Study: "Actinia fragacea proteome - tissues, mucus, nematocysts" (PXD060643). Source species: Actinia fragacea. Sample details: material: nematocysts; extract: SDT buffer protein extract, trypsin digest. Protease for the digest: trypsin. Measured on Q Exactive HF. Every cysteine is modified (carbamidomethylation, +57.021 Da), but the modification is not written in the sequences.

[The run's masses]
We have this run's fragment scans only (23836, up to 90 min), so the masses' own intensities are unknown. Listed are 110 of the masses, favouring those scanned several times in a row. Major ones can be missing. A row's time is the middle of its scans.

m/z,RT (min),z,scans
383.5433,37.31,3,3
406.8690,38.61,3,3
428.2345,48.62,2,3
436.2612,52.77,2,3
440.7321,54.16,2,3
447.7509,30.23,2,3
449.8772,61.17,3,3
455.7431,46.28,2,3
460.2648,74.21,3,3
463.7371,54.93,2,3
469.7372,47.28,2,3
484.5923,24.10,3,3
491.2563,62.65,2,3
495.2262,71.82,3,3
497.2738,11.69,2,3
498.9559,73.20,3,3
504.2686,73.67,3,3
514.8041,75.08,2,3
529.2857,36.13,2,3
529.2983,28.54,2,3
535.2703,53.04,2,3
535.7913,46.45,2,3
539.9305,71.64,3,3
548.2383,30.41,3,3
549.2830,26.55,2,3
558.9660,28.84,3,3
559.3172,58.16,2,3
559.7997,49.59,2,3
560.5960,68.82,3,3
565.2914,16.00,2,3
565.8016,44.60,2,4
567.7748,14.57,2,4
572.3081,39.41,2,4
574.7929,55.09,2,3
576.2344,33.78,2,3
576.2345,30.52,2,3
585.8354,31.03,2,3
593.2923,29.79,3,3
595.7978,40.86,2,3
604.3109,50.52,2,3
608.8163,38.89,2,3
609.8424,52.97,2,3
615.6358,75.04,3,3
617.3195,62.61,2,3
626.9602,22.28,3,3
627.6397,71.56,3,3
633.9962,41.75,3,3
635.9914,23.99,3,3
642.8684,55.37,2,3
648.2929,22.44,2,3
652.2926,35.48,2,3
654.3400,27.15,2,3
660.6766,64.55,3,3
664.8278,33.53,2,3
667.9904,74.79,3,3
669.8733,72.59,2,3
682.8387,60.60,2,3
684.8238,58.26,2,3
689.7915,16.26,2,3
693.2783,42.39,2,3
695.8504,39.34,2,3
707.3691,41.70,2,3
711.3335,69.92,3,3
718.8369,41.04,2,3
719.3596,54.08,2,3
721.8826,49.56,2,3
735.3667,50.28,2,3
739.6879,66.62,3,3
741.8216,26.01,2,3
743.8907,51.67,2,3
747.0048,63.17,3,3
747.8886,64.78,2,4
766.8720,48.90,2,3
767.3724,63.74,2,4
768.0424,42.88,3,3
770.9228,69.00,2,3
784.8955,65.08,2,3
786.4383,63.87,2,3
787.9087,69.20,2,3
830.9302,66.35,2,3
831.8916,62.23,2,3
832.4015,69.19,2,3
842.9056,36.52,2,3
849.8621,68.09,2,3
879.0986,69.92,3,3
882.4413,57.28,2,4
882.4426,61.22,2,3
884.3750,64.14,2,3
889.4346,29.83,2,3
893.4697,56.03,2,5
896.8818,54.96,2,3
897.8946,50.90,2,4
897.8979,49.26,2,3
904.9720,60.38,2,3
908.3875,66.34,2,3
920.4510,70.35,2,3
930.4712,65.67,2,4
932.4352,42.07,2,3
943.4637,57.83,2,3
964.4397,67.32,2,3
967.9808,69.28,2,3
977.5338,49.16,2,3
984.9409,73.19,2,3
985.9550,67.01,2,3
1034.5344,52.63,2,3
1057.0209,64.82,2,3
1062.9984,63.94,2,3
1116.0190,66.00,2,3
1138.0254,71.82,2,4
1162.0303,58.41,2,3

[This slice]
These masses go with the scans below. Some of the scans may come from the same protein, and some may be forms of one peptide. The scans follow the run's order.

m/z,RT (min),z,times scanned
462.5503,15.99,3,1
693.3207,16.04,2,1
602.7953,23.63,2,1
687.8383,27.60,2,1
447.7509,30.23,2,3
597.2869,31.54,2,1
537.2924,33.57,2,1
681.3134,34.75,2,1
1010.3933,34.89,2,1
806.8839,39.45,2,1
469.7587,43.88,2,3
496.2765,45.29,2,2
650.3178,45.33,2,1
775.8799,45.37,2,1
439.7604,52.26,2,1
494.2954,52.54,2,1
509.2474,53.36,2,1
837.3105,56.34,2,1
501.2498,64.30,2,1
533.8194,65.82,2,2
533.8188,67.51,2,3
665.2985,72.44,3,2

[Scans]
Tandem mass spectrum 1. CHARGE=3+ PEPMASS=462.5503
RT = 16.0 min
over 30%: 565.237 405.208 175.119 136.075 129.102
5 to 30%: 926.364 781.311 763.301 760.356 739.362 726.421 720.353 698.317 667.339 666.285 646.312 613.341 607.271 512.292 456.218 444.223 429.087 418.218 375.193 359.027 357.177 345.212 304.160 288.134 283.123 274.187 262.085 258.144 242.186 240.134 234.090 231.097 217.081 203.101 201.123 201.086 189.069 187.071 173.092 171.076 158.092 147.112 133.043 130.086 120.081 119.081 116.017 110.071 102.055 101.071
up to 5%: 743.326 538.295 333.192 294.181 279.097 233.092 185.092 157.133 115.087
Fragment assignments:
  175.119 y1 +R
  304.160 y2 +E
  405.208 y3 +T
  565.237 y4 +C
  283.123 y4++
  666.285 y5 +T
  781.311 y6 +D
  242.186 b2 +LK
  720.353 b6
  158.092 y1-NH3
  763.301 y6-H2O
  926.364 y7-H2O
  102.055 E immonium
  133.043 C(cam) immonium
  136.075 Y immonium
Candidates: {"LKAEYDTCTER": "high, 98%"}
From: Cytochrome b-c1 complex subunit 6, mitochondrial-like (LOC116295505, A0A6P8HS37, Actinia tenebrosa)

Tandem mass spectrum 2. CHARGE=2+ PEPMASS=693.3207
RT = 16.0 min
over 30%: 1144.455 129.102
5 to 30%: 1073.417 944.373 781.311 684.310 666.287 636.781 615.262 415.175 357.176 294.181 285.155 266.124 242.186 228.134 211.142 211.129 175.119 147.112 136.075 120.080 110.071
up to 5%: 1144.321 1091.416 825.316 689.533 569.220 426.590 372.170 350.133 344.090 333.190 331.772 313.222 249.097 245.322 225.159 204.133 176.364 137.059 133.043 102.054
The same neutral mass as scan 1, in a different charge state and at about the same time. The peaks in common include that scan's b2, y1, y5 and y6.
Fragment assignments:
  175.119 y1 +R
  666.287 y5
  781.311 y6 +D
  944.373 y7 +Y
  1073.417 y8 +E
  1144.455 y9 +A
  636.781 y10++ +K
  242.186 b2 +LK
  313.222 b3 +A
  225.159 b2-NH3
  684.310 precursor-H2O++
  102.054 E immonium
  133.043 C(cam) immonium
  136.075 Y immonium
Candidates: {"LKAEYDTCTER": "high, 99%"}
From: Cytochrome b-c1 complex subunit 6, mitochondrial-like (LOC116295505, A0A6P8HS37, Actinia tenebrosa)

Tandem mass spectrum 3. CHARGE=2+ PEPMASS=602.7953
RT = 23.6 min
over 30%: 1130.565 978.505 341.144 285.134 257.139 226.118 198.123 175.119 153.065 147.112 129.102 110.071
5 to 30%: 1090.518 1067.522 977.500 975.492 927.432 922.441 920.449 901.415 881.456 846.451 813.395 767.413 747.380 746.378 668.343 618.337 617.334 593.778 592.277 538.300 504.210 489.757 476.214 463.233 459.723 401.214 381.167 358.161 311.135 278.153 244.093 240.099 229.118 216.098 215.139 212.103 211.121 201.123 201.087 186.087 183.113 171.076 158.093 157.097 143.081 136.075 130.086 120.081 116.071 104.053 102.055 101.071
Fragment assignments:
  147.112 y1 +K
  278.153 y2 +M
  463.233 y4 +AN
  592.277 y5 +E
  920.449 y8 +NTI
  1067.522 y9 +F
  285.134 b2 +HF
  813.395 b7
  927.432 b8 +N
  129.102 y1-H2O
  130.086 y1-NH3
  381.167 b3-H2O
  257.139 a2
  102.055 E immonium
  104.053 M immonium
  110.071 H immonium
  120.081 F immonium
Candidates: {"HFNTIEANMK": "high, 99%"}
From: glutamate--cysteine ligase (LOC116304386, A0A6P8IS35, Actinia tenebrosa)

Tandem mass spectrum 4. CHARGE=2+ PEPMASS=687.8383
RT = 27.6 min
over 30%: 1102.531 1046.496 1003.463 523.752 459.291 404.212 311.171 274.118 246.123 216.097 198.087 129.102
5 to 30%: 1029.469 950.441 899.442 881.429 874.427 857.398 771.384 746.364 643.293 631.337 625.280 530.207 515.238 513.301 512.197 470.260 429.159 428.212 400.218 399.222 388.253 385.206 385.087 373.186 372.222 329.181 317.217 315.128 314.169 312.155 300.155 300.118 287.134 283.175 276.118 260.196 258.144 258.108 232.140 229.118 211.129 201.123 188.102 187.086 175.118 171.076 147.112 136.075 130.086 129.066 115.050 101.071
Fragment assignments: nothing assigned
Candidates: not identified
Part of the spectrum fits: SWVEQDQEVQK (2+, m/z 688.33): y1 147.112, b2 274.118, b3 373.186, y5 631.337, y6 746.364, y7 874.427, y8 1003.463, y9 1102.531

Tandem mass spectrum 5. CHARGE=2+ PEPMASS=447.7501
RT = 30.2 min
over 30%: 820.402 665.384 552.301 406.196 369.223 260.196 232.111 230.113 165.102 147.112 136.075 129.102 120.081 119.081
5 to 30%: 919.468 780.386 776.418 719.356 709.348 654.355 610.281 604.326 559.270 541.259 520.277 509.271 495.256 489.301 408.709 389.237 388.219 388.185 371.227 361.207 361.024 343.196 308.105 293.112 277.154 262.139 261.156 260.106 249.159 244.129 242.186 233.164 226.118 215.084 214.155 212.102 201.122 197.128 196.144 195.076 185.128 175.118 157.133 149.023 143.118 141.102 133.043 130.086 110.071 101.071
Fragment assignments:
  147.112 y1 +K
  260.196 y2 +I
  389.237 y3 +E
  552.301 y4 +Y
  665.384 y5 +L
  230.113 b2 +TQ
  343.196 b3 +L
  129.102 y1-H2O
  130.086 y1-NH3
  242.186 y2-H2O
  371.227 y3-H2O
  776.418 y6-NH3
  388.219 y6-H2O++
  212.102 b2-H2O
  388.185 int(LYE-H2O)
  406.196 int(LYE)
  101.071 Q immonium
  136.075 Y immonium
Candidates: {"TQLYEIK": "high, 99%"}
From: Adseverin-like (LOC116296709, A0A6P8I6H3, Actinia tenebrosa)

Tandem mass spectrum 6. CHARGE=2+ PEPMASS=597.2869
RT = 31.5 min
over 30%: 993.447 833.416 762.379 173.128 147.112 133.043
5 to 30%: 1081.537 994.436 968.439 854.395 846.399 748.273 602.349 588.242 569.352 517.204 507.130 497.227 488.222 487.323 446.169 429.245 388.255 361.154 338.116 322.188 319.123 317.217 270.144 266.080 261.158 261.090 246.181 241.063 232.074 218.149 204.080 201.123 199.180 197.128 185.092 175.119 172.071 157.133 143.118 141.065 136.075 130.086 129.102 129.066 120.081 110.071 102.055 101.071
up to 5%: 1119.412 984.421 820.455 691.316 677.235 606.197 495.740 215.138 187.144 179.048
Fragment assignments:
  147.112 y1 +K
  246.181 y2 +V
  317.217 y3 +A
  388.255 y4 +A
  487.323 y5 +V
  602.349 y6 +D
  762.379 y7 +C
  833.416 y8 +A
  993.447 y9 +C
  497.227 y9++
  201.123 b2 +SL
  361.154 b3 +C
  129.102 y1-H2O
  130.086 y1-NH3
  488.222 y9-H2O++
  173.128 a2
  204.080 int(CA-CO)
  232.074 int(CA)
  446.169 int(ACDV)
  507.130 int(CACD)
  133.043 C(cam) immonium
Candidates: {"SLCACDVAAVK": "high, 99%"}
From: Phospholipase A2 (LOC116290884, A0A6P8HFV9, Actinia tenebrosa)

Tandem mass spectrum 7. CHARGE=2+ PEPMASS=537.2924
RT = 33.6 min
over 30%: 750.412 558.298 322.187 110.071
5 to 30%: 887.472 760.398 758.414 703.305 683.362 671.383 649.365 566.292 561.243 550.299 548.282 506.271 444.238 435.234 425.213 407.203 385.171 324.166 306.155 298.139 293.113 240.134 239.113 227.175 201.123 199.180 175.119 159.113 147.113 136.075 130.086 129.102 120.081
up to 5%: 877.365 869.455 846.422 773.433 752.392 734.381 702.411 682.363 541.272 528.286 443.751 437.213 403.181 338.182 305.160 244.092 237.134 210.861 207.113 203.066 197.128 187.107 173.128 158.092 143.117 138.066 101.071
Fragment assignments:
  175.119 y1 +R
  322.187 y2 +F
  437.213 y3 +D
  550.299 y4 +I
  649.365 y5 +V
  750.412 y6 +T
  887.472 y7 +H
  444.238 y7++
  187.107 b2 +SV
  324.166 b3 +H
  425.213 b4 +T
  752.392 b7 +VID
  158.092 y1-NH3
  305.160 y2-NH3
  869.455 y7-H2O
  435.234 y7-H2O++
  306.155 b3-H2O
  407.203 b4-H2O
  506.271 b5-H2O
  734.381 b7-H2O
  159.113 a2
  528.286 precursor-H2O++
  173.128 int(TV-CO)
  201.123 int(TV)
  237.134 int(VH)
  239.113 int(HT)
  338.182 int(VHT)
  110.071 H immonium
  120.081 F immonium
Candidates: {"SVHTVIDFR": "high, 99%"}
From: Adseverin-like (LOC116296709, A0A6P8I6H3, Actinia tenebrosa)

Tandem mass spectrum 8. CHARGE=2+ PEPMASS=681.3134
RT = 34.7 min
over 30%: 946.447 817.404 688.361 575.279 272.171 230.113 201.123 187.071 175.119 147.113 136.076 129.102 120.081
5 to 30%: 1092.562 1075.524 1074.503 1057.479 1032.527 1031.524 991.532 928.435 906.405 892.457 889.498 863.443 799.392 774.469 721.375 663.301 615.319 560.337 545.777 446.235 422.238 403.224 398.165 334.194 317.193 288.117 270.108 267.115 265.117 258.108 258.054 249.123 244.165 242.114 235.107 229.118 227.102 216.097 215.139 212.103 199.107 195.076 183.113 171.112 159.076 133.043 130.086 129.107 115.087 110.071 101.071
Fragment assignments:
  175.119 y1 +R
  317.193 y3 +AA
  446.235 y4 +E
  575.279 y5 +E
  688.361 y6 +I
  817.404 y7 +E
  946.447 y8 +E
  1074.503 y9 +Q
  187.071 b2 +DA
  288.117 b3 +T
  799.392 y7-H2O
  928.435 y8-H2O
  1057.479 y9-NH3
  270.108 b3-H2O
  398.165 b4-H2O
  159.076 a2
  101.071 Q immonium
Candidates: {"DATQEEIEEAAR": "high, 99%"}
From: ABC transporter B family member 1-like (LOC116291951, A0A6P8HGS3, Actinia tenebrosa)

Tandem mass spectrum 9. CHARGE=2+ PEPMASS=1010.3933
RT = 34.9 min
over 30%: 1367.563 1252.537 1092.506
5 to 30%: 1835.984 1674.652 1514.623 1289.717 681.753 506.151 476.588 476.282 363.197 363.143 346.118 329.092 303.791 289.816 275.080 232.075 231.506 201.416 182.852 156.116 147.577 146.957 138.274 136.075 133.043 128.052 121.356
Fragment assignments:
  363.197 y3 +STR
  476.282 y4 +L
  1092.506 y10
  1252.537 y11 +C
  1367.563 y12 +D
  1514.623 y13 +F
  1674.652 y14 +C
  232.075 b2 +CA
  346.118 b3 +N
  506.151 b4 +C
  329.092 b3-NH3
  133.043 a1
  275.080 int(NC)
Candidates: {"CANCFDCPSCGNTLSTR": "high, 99%"}
From: Dynactin subunit 4 (LOC116307175, A0A6P8J7X7, Actinia tenebrosa)

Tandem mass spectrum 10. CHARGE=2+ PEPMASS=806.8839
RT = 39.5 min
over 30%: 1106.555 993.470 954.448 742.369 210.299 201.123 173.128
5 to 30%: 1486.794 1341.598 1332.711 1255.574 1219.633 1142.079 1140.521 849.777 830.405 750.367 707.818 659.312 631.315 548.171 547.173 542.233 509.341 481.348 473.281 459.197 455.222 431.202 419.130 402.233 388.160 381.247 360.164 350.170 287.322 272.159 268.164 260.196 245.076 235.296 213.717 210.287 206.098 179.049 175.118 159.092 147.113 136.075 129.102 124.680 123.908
Fragment assignments:
  147.113 y1 +K
  402.233 y4 +PSA
  742.369 y7 +PEN
  954.448 y9 +PD
  1140.521 y10 +W
  1341.598 y13 +SGG
  201.123 b2 +TV
  272.159 b3 +A
  659.312 b7
  129.102 y1-H2O
  455.222 b6-H2O
  173.128 a2
  631.315 a7
  388.160 int(SGGW)
  159.092 W immonium
Candidates: {"TVASGGWPDPENPSAK": "fairly high, 90%"}
From: Dynactin subunit 4 (LOC116307175, A0A6P8J7X7, Actinia tenebrosa)

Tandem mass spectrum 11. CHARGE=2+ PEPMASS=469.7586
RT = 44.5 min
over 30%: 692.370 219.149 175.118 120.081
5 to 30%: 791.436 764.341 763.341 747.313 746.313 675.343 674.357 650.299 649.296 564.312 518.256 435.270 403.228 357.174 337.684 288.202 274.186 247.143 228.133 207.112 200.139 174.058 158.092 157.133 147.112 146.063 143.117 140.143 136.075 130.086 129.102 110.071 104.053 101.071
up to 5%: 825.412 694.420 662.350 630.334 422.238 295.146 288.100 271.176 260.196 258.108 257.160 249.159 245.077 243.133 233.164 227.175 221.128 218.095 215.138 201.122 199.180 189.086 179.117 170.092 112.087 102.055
Fragment assignments:
  175.118 y1 +R
  288.202 y2 +I
  435.270 y3 +F
  564.312 y4 +E
  692.370 y5 +Q
  791.436 y6 +V
  247.143 b2 +FV
  158.092 y1-NH3
  271.176 y2-NH3
  674.357 y5-H2O
  675.343 y5-NH3
  337.684 y5-H2O++
  219.149 a2
  200.139 int(VQ-CO)
  228.133 int(VQ)
  258.108 int(QE)
  357.174 int(VQE)
  518.256 int(QEFI)
  101.071 Q immonium
  102.055 E immonium
  112.087 R-NH3 immonium
  120.081 F immonium
Candidates: {"FVQEFIR": "high, 99%"}
From: Adseverin-like (LOC116296709, A0A6P8I6H3, Actinia tenebrosa)

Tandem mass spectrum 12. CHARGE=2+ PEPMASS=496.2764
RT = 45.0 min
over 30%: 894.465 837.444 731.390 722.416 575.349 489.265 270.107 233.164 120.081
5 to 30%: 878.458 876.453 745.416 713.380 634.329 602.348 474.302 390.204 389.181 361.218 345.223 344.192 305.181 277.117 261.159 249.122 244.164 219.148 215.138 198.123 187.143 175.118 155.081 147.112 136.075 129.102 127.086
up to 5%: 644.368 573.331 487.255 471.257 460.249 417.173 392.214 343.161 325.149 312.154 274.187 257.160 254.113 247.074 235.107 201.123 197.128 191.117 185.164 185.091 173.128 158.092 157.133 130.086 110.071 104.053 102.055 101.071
Fragment assignments:
  147.112 y1 +K
  305.181 y3 +SA
  392.214 y4 +S
  489.265 y5 +P
  602.348 y6 +L
  731.390 y7 +E
  878.458 y8 +F
  261.159 b2 +LF
  390.204 b3 +E
  129.102 y1-H2O
  130.086 y1-NH3
  201.123 y2-NH3
  471.257 y5-H2O
  713.380 y7-H2O
  233.164 a2
  343.161 int(PSSA)
  487.255 int(FELP)
  102.055 E immonium
  120.081 F immonium
Candidates: {"LFELPSSAK": "high, 99%"}
From: Adseverin-like (LOC116296709, A0A6P8I6H3, Actinia tenebrosa)

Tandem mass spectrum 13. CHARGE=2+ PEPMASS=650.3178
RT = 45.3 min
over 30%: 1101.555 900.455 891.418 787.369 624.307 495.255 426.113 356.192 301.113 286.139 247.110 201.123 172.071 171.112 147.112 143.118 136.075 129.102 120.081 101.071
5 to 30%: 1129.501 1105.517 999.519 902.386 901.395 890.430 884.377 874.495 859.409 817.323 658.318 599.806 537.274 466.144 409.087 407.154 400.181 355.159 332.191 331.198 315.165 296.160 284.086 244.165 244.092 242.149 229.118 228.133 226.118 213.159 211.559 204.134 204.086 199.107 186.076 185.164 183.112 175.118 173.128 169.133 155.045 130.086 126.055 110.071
Fragment assignments:
  175.118 y1 +R
  537.274 y5
  624.307 y6 +S
  787.369 y7 +Y
  900.455 y8 +L
  999.519 y9 +V
  172.071 b2 +GN
  301.113 b3 +E
  400.181 b4 +V
  155.045 b2-NH3
  284.086 b3-NH3
  495.255 b5-H2O
  658.318 b6-H2O
  120.081 F immonium
  136.075 Y immonium
Candidates: {"GNEVLYSGFTGR": "high, 99%"}
From: DNA-directed RNA polymerase subunit beta (LOC116297211, A0A6P8I0J9, Actinia tenebrosa)

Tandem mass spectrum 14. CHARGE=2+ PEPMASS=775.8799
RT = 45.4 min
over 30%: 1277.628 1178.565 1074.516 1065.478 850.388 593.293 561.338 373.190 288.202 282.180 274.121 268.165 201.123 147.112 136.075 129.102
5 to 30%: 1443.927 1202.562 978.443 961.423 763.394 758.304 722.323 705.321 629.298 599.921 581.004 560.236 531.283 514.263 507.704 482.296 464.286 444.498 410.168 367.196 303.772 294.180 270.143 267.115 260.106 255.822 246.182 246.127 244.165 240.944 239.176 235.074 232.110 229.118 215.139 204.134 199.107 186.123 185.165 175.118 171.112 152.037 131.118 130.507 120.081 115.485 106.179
Fragment assignments:
  147.112 y1 +K
  294.180 y2 +F
  593.293 y5 +PDS
  722.323 y6 +E
  850.388 y8 +GA
  978.443 y9 +Q
  1065.478 y10 +S
  1178.565 y11 +I
  1277.628 y12 +V
  274.121 b2 +IC
  373.190 b3 +V
  129.102 y1-H2O
  961.423 y9-NH3
  246.127 a2
  120.081 F immonium
Candidates: {"ICVISQGAEPDSFK": "high, 99%"}
From: Adseverin-like (LOC116296709, A0A6P8I6H3, Actinia tenebrosa)

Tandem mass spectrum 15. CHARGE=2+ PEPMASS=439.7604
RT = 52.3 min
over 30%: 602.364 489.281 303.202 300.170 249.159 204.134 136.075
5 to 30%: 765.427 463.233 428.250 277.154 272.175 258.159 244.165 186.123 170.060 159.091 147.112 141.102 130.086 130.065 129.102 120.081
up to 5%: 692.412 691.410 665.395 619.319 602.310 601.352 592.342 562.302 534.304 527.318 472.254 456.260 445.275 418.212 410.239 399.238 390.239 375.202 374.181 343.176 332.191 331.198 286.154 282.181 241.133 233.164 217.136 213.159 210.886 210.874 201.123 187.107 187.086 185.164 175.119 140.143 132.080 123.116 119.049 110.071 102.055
Fragment assignments:
  147.112 y1 +K
  204.134 y2 +G
  303.202 y3 +V
  489.281 y4 +W
  602.364 y5 +I
  765.427 y6 +Y
  277.154 b2 +LY
  390.239 b3 +I
  129.102 y1-H2O
  130.086 y1-NH3
  186.123 y2-H2O
  187.107 y2-NH3
  472.254 y4-NH3
  249.159 a2
  258.159 int(WV-CO)
  272.175 int(IW-CO)
  286.154 int(WV)
  300.170 int(IW)
  343.176 int(WVG)
  399.238 int(IWV)
  456.260 int(IWVG)
  463.233 int(YIW)
  562.302 int(YIWV)
  136.075 Y immonium
  159.091 W immonium
Candidates: {"LYIWVGK": "high, 99%"}
From: Adseverin-like (LOC116296709, A0A6P8I6H3, Actinia tenebrosa)

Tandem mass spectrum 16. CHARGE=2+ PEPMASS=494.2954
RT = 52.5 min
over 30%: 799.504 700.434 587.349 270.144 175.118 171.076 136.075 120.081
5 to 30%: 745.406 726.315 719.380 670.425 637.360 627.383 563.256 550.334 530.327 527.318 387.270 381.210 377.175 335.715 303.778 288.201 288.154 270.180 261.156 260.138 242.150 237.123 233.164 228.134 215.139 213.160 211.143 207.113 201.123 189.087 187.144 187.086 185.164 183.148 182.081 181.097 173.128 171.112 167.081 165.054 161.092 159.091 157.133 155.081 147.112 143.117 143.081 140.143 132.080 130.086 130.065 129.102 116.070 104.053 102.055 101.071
Fragment assignments:
  175.118 y1 +R
  530.327 y4 +LLE
  587.349 y5 +G
  700.434 y6 +I
  799.504 y7 +V
  189.087 b2 +ST
  288.154 b3 +V
  171.076 b2-H2O
  270.144 b3-H2O
  161.092 a2
  270.180 int(VIG)
  102.055 E immonium
Candidates: {"STVIGLLER": "high, 99%"}
From: ABC transporter B family member 1-like (LOC116291951, A0A6P8HGS3, Actinia tenebrosa)

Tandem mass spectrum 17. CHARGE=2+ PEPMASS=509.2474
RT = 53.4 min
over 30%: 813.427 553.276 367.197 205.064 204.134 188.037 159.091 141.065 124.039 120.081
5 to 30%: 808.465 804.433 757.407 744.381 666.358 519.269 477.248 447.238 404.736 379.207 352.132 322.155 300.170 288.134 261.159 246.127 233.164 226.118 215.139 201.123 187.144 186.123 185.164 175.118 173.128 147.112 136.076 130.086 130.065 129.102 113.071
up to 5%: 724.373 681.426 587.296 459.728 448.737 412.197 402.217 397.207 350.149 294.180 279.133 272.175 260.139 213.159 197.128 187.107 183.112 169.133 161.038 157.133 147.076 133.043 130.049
Fragment assignments:
  147.112 y1 +K
  204.134 y2 +G
  367.197 y3 +Y
  553.276 y4 +W
  666.358 y5 +L
  813.427 y6 +F
  205.064 b2 +GM(+15.99)
  352.132 b3 +F
  129.102 y1-H2O
  130.086 y1-NH3
  186.123 y2-H2O
  187.107 y2-NH3
  141.065 b2-CH4SO
  288.134 b3-CH4SO
  587.296 b5-CH4SO
  477.248 precursor-CH4SO++
  233.164 int(FL-CO)
  261.159 int(FL)
  272.175 int(LW-CO)
  300.170 int(LW)
  322.155 int(WY-CO)
  350.149 int(WY)
  447.238 int(FLW)
  120.081 F immonium
  136.076 Y immonium
  159.091 W immonium
Candidates: {"GM(+15.99)FLWYGK": "high, 99%"}
From: Adseverin-like (LOC116296709, A0A6P8I6H3, Actinia tenebrosa)

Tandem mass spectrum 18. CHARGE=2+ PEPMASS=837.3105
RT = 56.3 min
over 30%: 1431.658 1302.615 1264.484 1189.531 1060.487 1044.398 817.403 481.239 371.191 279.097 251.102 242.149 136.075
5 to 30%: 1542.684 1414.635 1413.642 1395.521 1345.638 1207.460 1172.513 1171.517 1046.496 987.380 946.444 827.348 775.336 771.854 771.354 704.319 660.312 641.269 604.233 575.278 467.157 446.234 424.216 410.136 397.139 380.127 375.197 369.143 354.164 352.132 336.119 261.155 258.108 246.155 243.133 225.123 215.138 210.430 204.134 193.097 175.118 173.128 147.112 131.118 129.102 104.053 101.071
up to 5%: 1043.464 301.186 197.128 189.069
Fragment assignments:
  147.112 y1 +K
  204.134 y2 +G
  261.155 y3 +G
  424.216 y4 +Y
  481.239 y5 +G
  641.269 y6 +C
  827.348 y7 +W
  987.380 y8 +C
  1044.398 y9 +G
  1207.460 y10 +Y
  604.233 y10++
  1264.484 y11 +G
  1395.521 y12 +M
  279.097 b2 +DY
  410.136 b3 +M
  467.157 b4 +G
  129.102 y1-H2O
  251.102 a2
  189.069 int(MG)
  352.132 int(YMG)
  104.053 M immonium
  136.075 Y immonium
Candidates: {"DYMGYGCWCGYGGK": "high, 99%"}
From: Phospholipase A2 (LOC116290884, A0A6P8HFV9, Actinia tenebrosa)
Another precursor seems to contribute: LQELENELEEAEAR (2+, m/z 836.90): y1 175.118, b2 242.149, y2 246.155, b3 371.191, y3 375.197, y4 446.234, y5 575.278, y6 704.319, y7 817.403, y8 946.444, y9 1060.487, y10 1189.531, y11 1302.615, y12 1431.658

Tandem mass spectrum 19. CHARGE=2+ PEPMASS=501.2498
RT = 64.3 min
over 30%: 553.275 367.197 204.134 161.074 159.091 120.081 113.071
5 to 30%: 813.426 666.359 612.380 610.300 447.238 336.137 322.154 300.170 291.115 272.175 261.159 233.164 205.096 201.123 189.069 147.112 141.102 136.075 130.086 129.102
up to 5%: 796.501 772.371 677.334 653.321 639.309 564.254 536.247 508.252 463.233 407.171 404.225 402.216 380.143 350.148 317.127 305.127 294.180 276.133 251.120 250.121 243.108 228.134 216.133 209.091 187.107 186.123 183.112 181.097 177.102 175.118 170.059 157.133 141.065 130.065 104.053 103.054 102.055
Relative to scan 17, the neutral mass is about 16.00 Da lighter. Recurring here: scan 17's y1, y2, y3, y4, y5 and y6. Shifted by that mass: scan 17's b2 to 189.069, b3 to 336.137.
Fragment assignments:
  147.112 y1 +K
  204.134 y2 +G
  367.197 y3 +Y
  553.275 y4 +W
  666.359 y5 +L
  813.426 y6 +F
  189.069 b2 +GM
  336.137 b3 +F
  129.102 y1-H2O
  130.086 y1-NH3
  186.123 y2-H2O
  187.107 y2-NH3
  536.247 y4-NH3
  161.074 a2
  233.164 int(FL-CO)
  261.159 int(FL)
  272.175 int(LW-CO)
  300.170 int(LW)
  322.154 int(WY-CO)
  350.148 int(WY)
  407.171 int(WYG)
  447.238 int(FLW)
  463.233 int(LWY)
  610.300 int(FLWY)
  104.053 M immonium
  120.081 F immonium
  136.075 Y immonium
  159.091 W immonium
Candidates: {"GMFLWYGK": "high, 99%"}
From: Adseverin-like (LOC116296709, A0A6P8I6H3, Actinia tenebrosa)

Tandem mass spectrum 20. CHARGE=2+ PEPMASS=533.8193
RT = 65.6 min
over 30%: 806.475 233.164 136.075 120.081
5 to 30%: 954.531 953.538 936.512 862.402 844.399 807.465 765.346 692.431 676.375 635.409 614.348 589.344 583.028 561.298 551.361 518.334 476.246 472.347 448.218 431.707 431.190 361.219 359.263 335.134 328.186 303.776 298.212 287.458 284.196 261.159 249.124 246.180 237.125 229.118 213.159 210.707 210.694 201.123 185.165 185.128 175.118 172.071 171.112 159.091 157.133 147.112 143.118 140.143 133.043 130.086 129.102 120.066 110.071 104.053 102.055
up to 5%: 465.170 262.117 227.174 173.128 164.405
Fragment assignments:
  147.112 y1 +K
  246.180 y2 +V
  359.263 y3 +L
  472.347 y4 +I
  635.409 y5 +Y
  692.431 y6 +G
  806.475 y7 +N
  953.538 y8 +F
  261.159 b2 +IF
  129.102 y1-H2O
  130.086 y1-NH3
  936.512 y8-NH3
  233.164 a2
  172.071 int(NG)
  185.165 int(LV-CO)
  213.159 int(LV)
  227.174 int(IL)
  262.117 int(FN)
  335.134 int(NGY)
  448.218 int(NGYI)
  120.081 F immonium
  136.075 Y immonium
Candidates: {"IFNGYILVK": "high, 99%"}
From: Adseverin-like (LOC116296709, A0A6P8I6H3, Actinia tenebrosa)
Another precursor seems to contribute: AVLVDLEPGTMDSVR (3+, m/z 534.61): b2 171.112, y1 175.118, b3 284.196, y3 361.219, y4 476.246, y8 862.402

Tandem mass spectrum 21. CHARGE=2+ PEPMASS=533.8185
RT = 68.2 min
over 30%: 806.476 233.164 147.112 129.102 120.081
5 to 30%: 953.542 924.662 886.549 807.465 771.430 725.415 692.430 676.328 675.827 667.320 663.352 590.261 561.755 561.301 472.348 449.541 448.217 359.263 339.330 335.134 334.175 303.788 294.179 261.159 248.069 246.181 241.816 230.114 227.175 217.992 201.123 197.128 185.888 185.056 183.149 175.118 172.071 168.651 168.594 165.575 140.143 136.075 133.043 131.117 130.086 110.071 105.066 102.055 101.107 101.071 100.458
Same precursor as scan 20, but 3 min later. The peaks in common include that scan's b2, y1, y2, y3, y4, y6, y7 and y8.
Fragment assignments:
  147.112 y1 +K
  246.181 y2 +V
  359.263 y3 +L
  472.348 y4 +I
  692.430 y6 +GY
  806.476 y7 +N
  953.542 y8 +F
  261.159 b2 +IF
  129.102 y1-H2O
  130.086 y1-NH3
  233.164 a2
  172.071 int(NG)
  227.175 int(IL)
  334.175 int(GYI)
  335.134 int(NGY)
  448.217 int(NGYI)
  101.107 K immonium
  120.081 F immonium
  136.075 Y immonium
Candidates: {"IFNGYILVK": "high, 99%"}
From: Adseverin-like (LOC116296709, A0A6P8I6H3, Actinia tenebrosa)

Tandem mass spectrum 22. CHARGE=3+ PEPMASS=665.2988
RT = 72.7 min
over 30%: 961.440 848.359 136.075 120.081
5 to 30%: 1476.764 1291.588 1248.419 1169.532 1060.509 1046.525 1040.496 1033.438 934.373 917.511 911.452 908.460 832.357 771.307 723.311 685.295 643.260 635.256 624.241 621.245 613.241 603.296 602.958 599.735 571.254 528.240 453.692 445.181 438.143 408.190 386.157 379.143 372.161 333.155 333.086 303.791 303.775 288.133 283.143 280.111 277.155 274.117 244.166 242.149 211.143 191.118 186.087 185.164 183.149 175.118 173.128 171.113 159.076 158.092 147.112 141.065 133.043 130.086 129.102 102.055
Fragment assignments:
  147.112 y1 +K
  571.254 y4 +CYT
  685.295 y5 +N
  848.359 y6 +Y
  961.440 y7 +I
  1060.509 y8 +V
  771.307 b6
  386.157 b6++
  934.373 b7 +Y
  1033.438 b8 +V
  129.102 y1-H2O
  130.086 y1-NH3
  1291.588 b10-H2O
  283.143 a2
  277.155 int(IY)
  333.086 int(GDC)
  438.143 int(YNC)
  120.081 F immonium
  133.043 C(cam) immonium
  136.075 Y immonium
Candidates: {"FYKGDCYVIYNCYTK": "high, 99%"}
From: Adseverin-like (LOC116296709, A0A6P8I6H3, Actinia tenebrosa)

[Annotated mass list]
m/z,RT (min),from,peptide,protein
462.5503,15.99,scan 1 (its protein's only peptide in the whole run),LKAEYDTCTER,"Cytochrome b-c1 complex subunit 6, mitochondrial-like (A0A6P8HS37) (rests on one peptide)"
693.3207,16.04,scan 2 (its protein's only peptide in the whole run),LKAEYDTCTER,"Cytochrome b-c1 complex subunit 6, mitochondrial-like (A0A6P8HS37) (rests on one peptide)"
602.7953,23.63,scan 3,HFNTIEANMK,glutamate--cysteine ligase (A0A6P8IS35)
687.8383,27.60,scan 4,unknown,-
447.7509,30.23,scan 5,TQLYEIK,Adseverin-like (A0A6P8I6H3)
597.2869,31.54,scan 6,SLCACDVAAVK,Phospholipase A2 (A0A6P8HFV9)
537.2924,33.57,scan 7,SVHTVIDFR,Adseverin-like (A0A6P8I6H3)
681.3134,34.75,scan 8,DATQEEIEEAAR,ABC transporter B family member 1-like (A0A6P8HGS3)
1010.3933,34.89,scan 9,CANCFDCPSCGNTLSTR,Dynactin subunit 4 (A0A6P8J7X7)
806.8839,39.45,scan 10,TVASGGWPDPENPSAK,Dynactin subunit 4 (A0A6P8J7X7)
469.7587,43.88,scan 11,FVQEFIR,Adseverin-like (A0A6P8I6H3)
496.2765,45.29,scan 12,LFELPSSAK,Adseverin-like (A0A6P8I6H3)
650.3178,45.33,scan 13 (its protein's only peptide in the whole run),GNEVLYSGFTGR,DNA-directed RNA polymerase subunit beta (A0A6P8I0J9) (rests on one peptide)
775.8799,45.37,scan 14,ICVISQGAEPDSFK,Adseverin-like (A0A6P8I6H3)
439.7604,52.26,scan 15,LYIWVGK,Adseverin-like (A0A6P8I6H3)
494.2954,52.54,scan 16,STVIGLLER,ABC transporter B family member 1-like (A0A6P8HGS3)
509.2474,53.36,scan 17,GM(+15.99)FLWYGK,Adseverin-like (A0A6P8I6H3)
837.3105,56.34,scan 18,DYMGYGCWCGYGGK,Phospholipase A2 (A0A6P8HFV9)
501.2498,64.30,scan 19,GMFLWYGK,Adseverin-like (A0A6P8I6H3)
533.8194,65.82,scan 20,IFNGYILVK,Adseverin-like (A0A6P8I6H3)
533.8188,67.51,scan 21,IFNGYILVK,Adseverin-like (A0A6P8I6H3)
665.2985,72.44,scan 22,FYKGDCYVIYNCYTK,Adseverin-like (A0A6P8I6H3)

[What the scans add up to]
- Scans 5, 7, 11, 12, 14, 15, 17, 19, 20, 21 and 22: 9 peptides of Adseverin-like (LOC116296709, A0A6P8I6H3, Actinia tenebrosa). These scans cover residues 42-56, 144-150, 235-243, 385-393, 517-525, 572-579, 684-690, 703-709 and 722-735 of its 836 residues.
- Scans 6 and 18: 2 peptides of Phospholipase A2 (LOC116290884, A0A6P8HFV9, Actinia tenebrosa). These scans cover residues 60-73 and 130-140 of its 159 residues.
- Scans 8 and 16: 2 peptides of ABC transporter B family member 1-like (LOC116291951, A0A6P8HGS3, Actinia tenebrosa). These scans cover residues 579-587 and 638-649 of its 797 residues.
- Scans 9 and 10: 2 peptides of Dynactin subunit 4 (LOC116307175, A0A6P8J7X7, Actinia tenebrosa). These scans cover residues 70-86 and 127-142 of its 577 residues.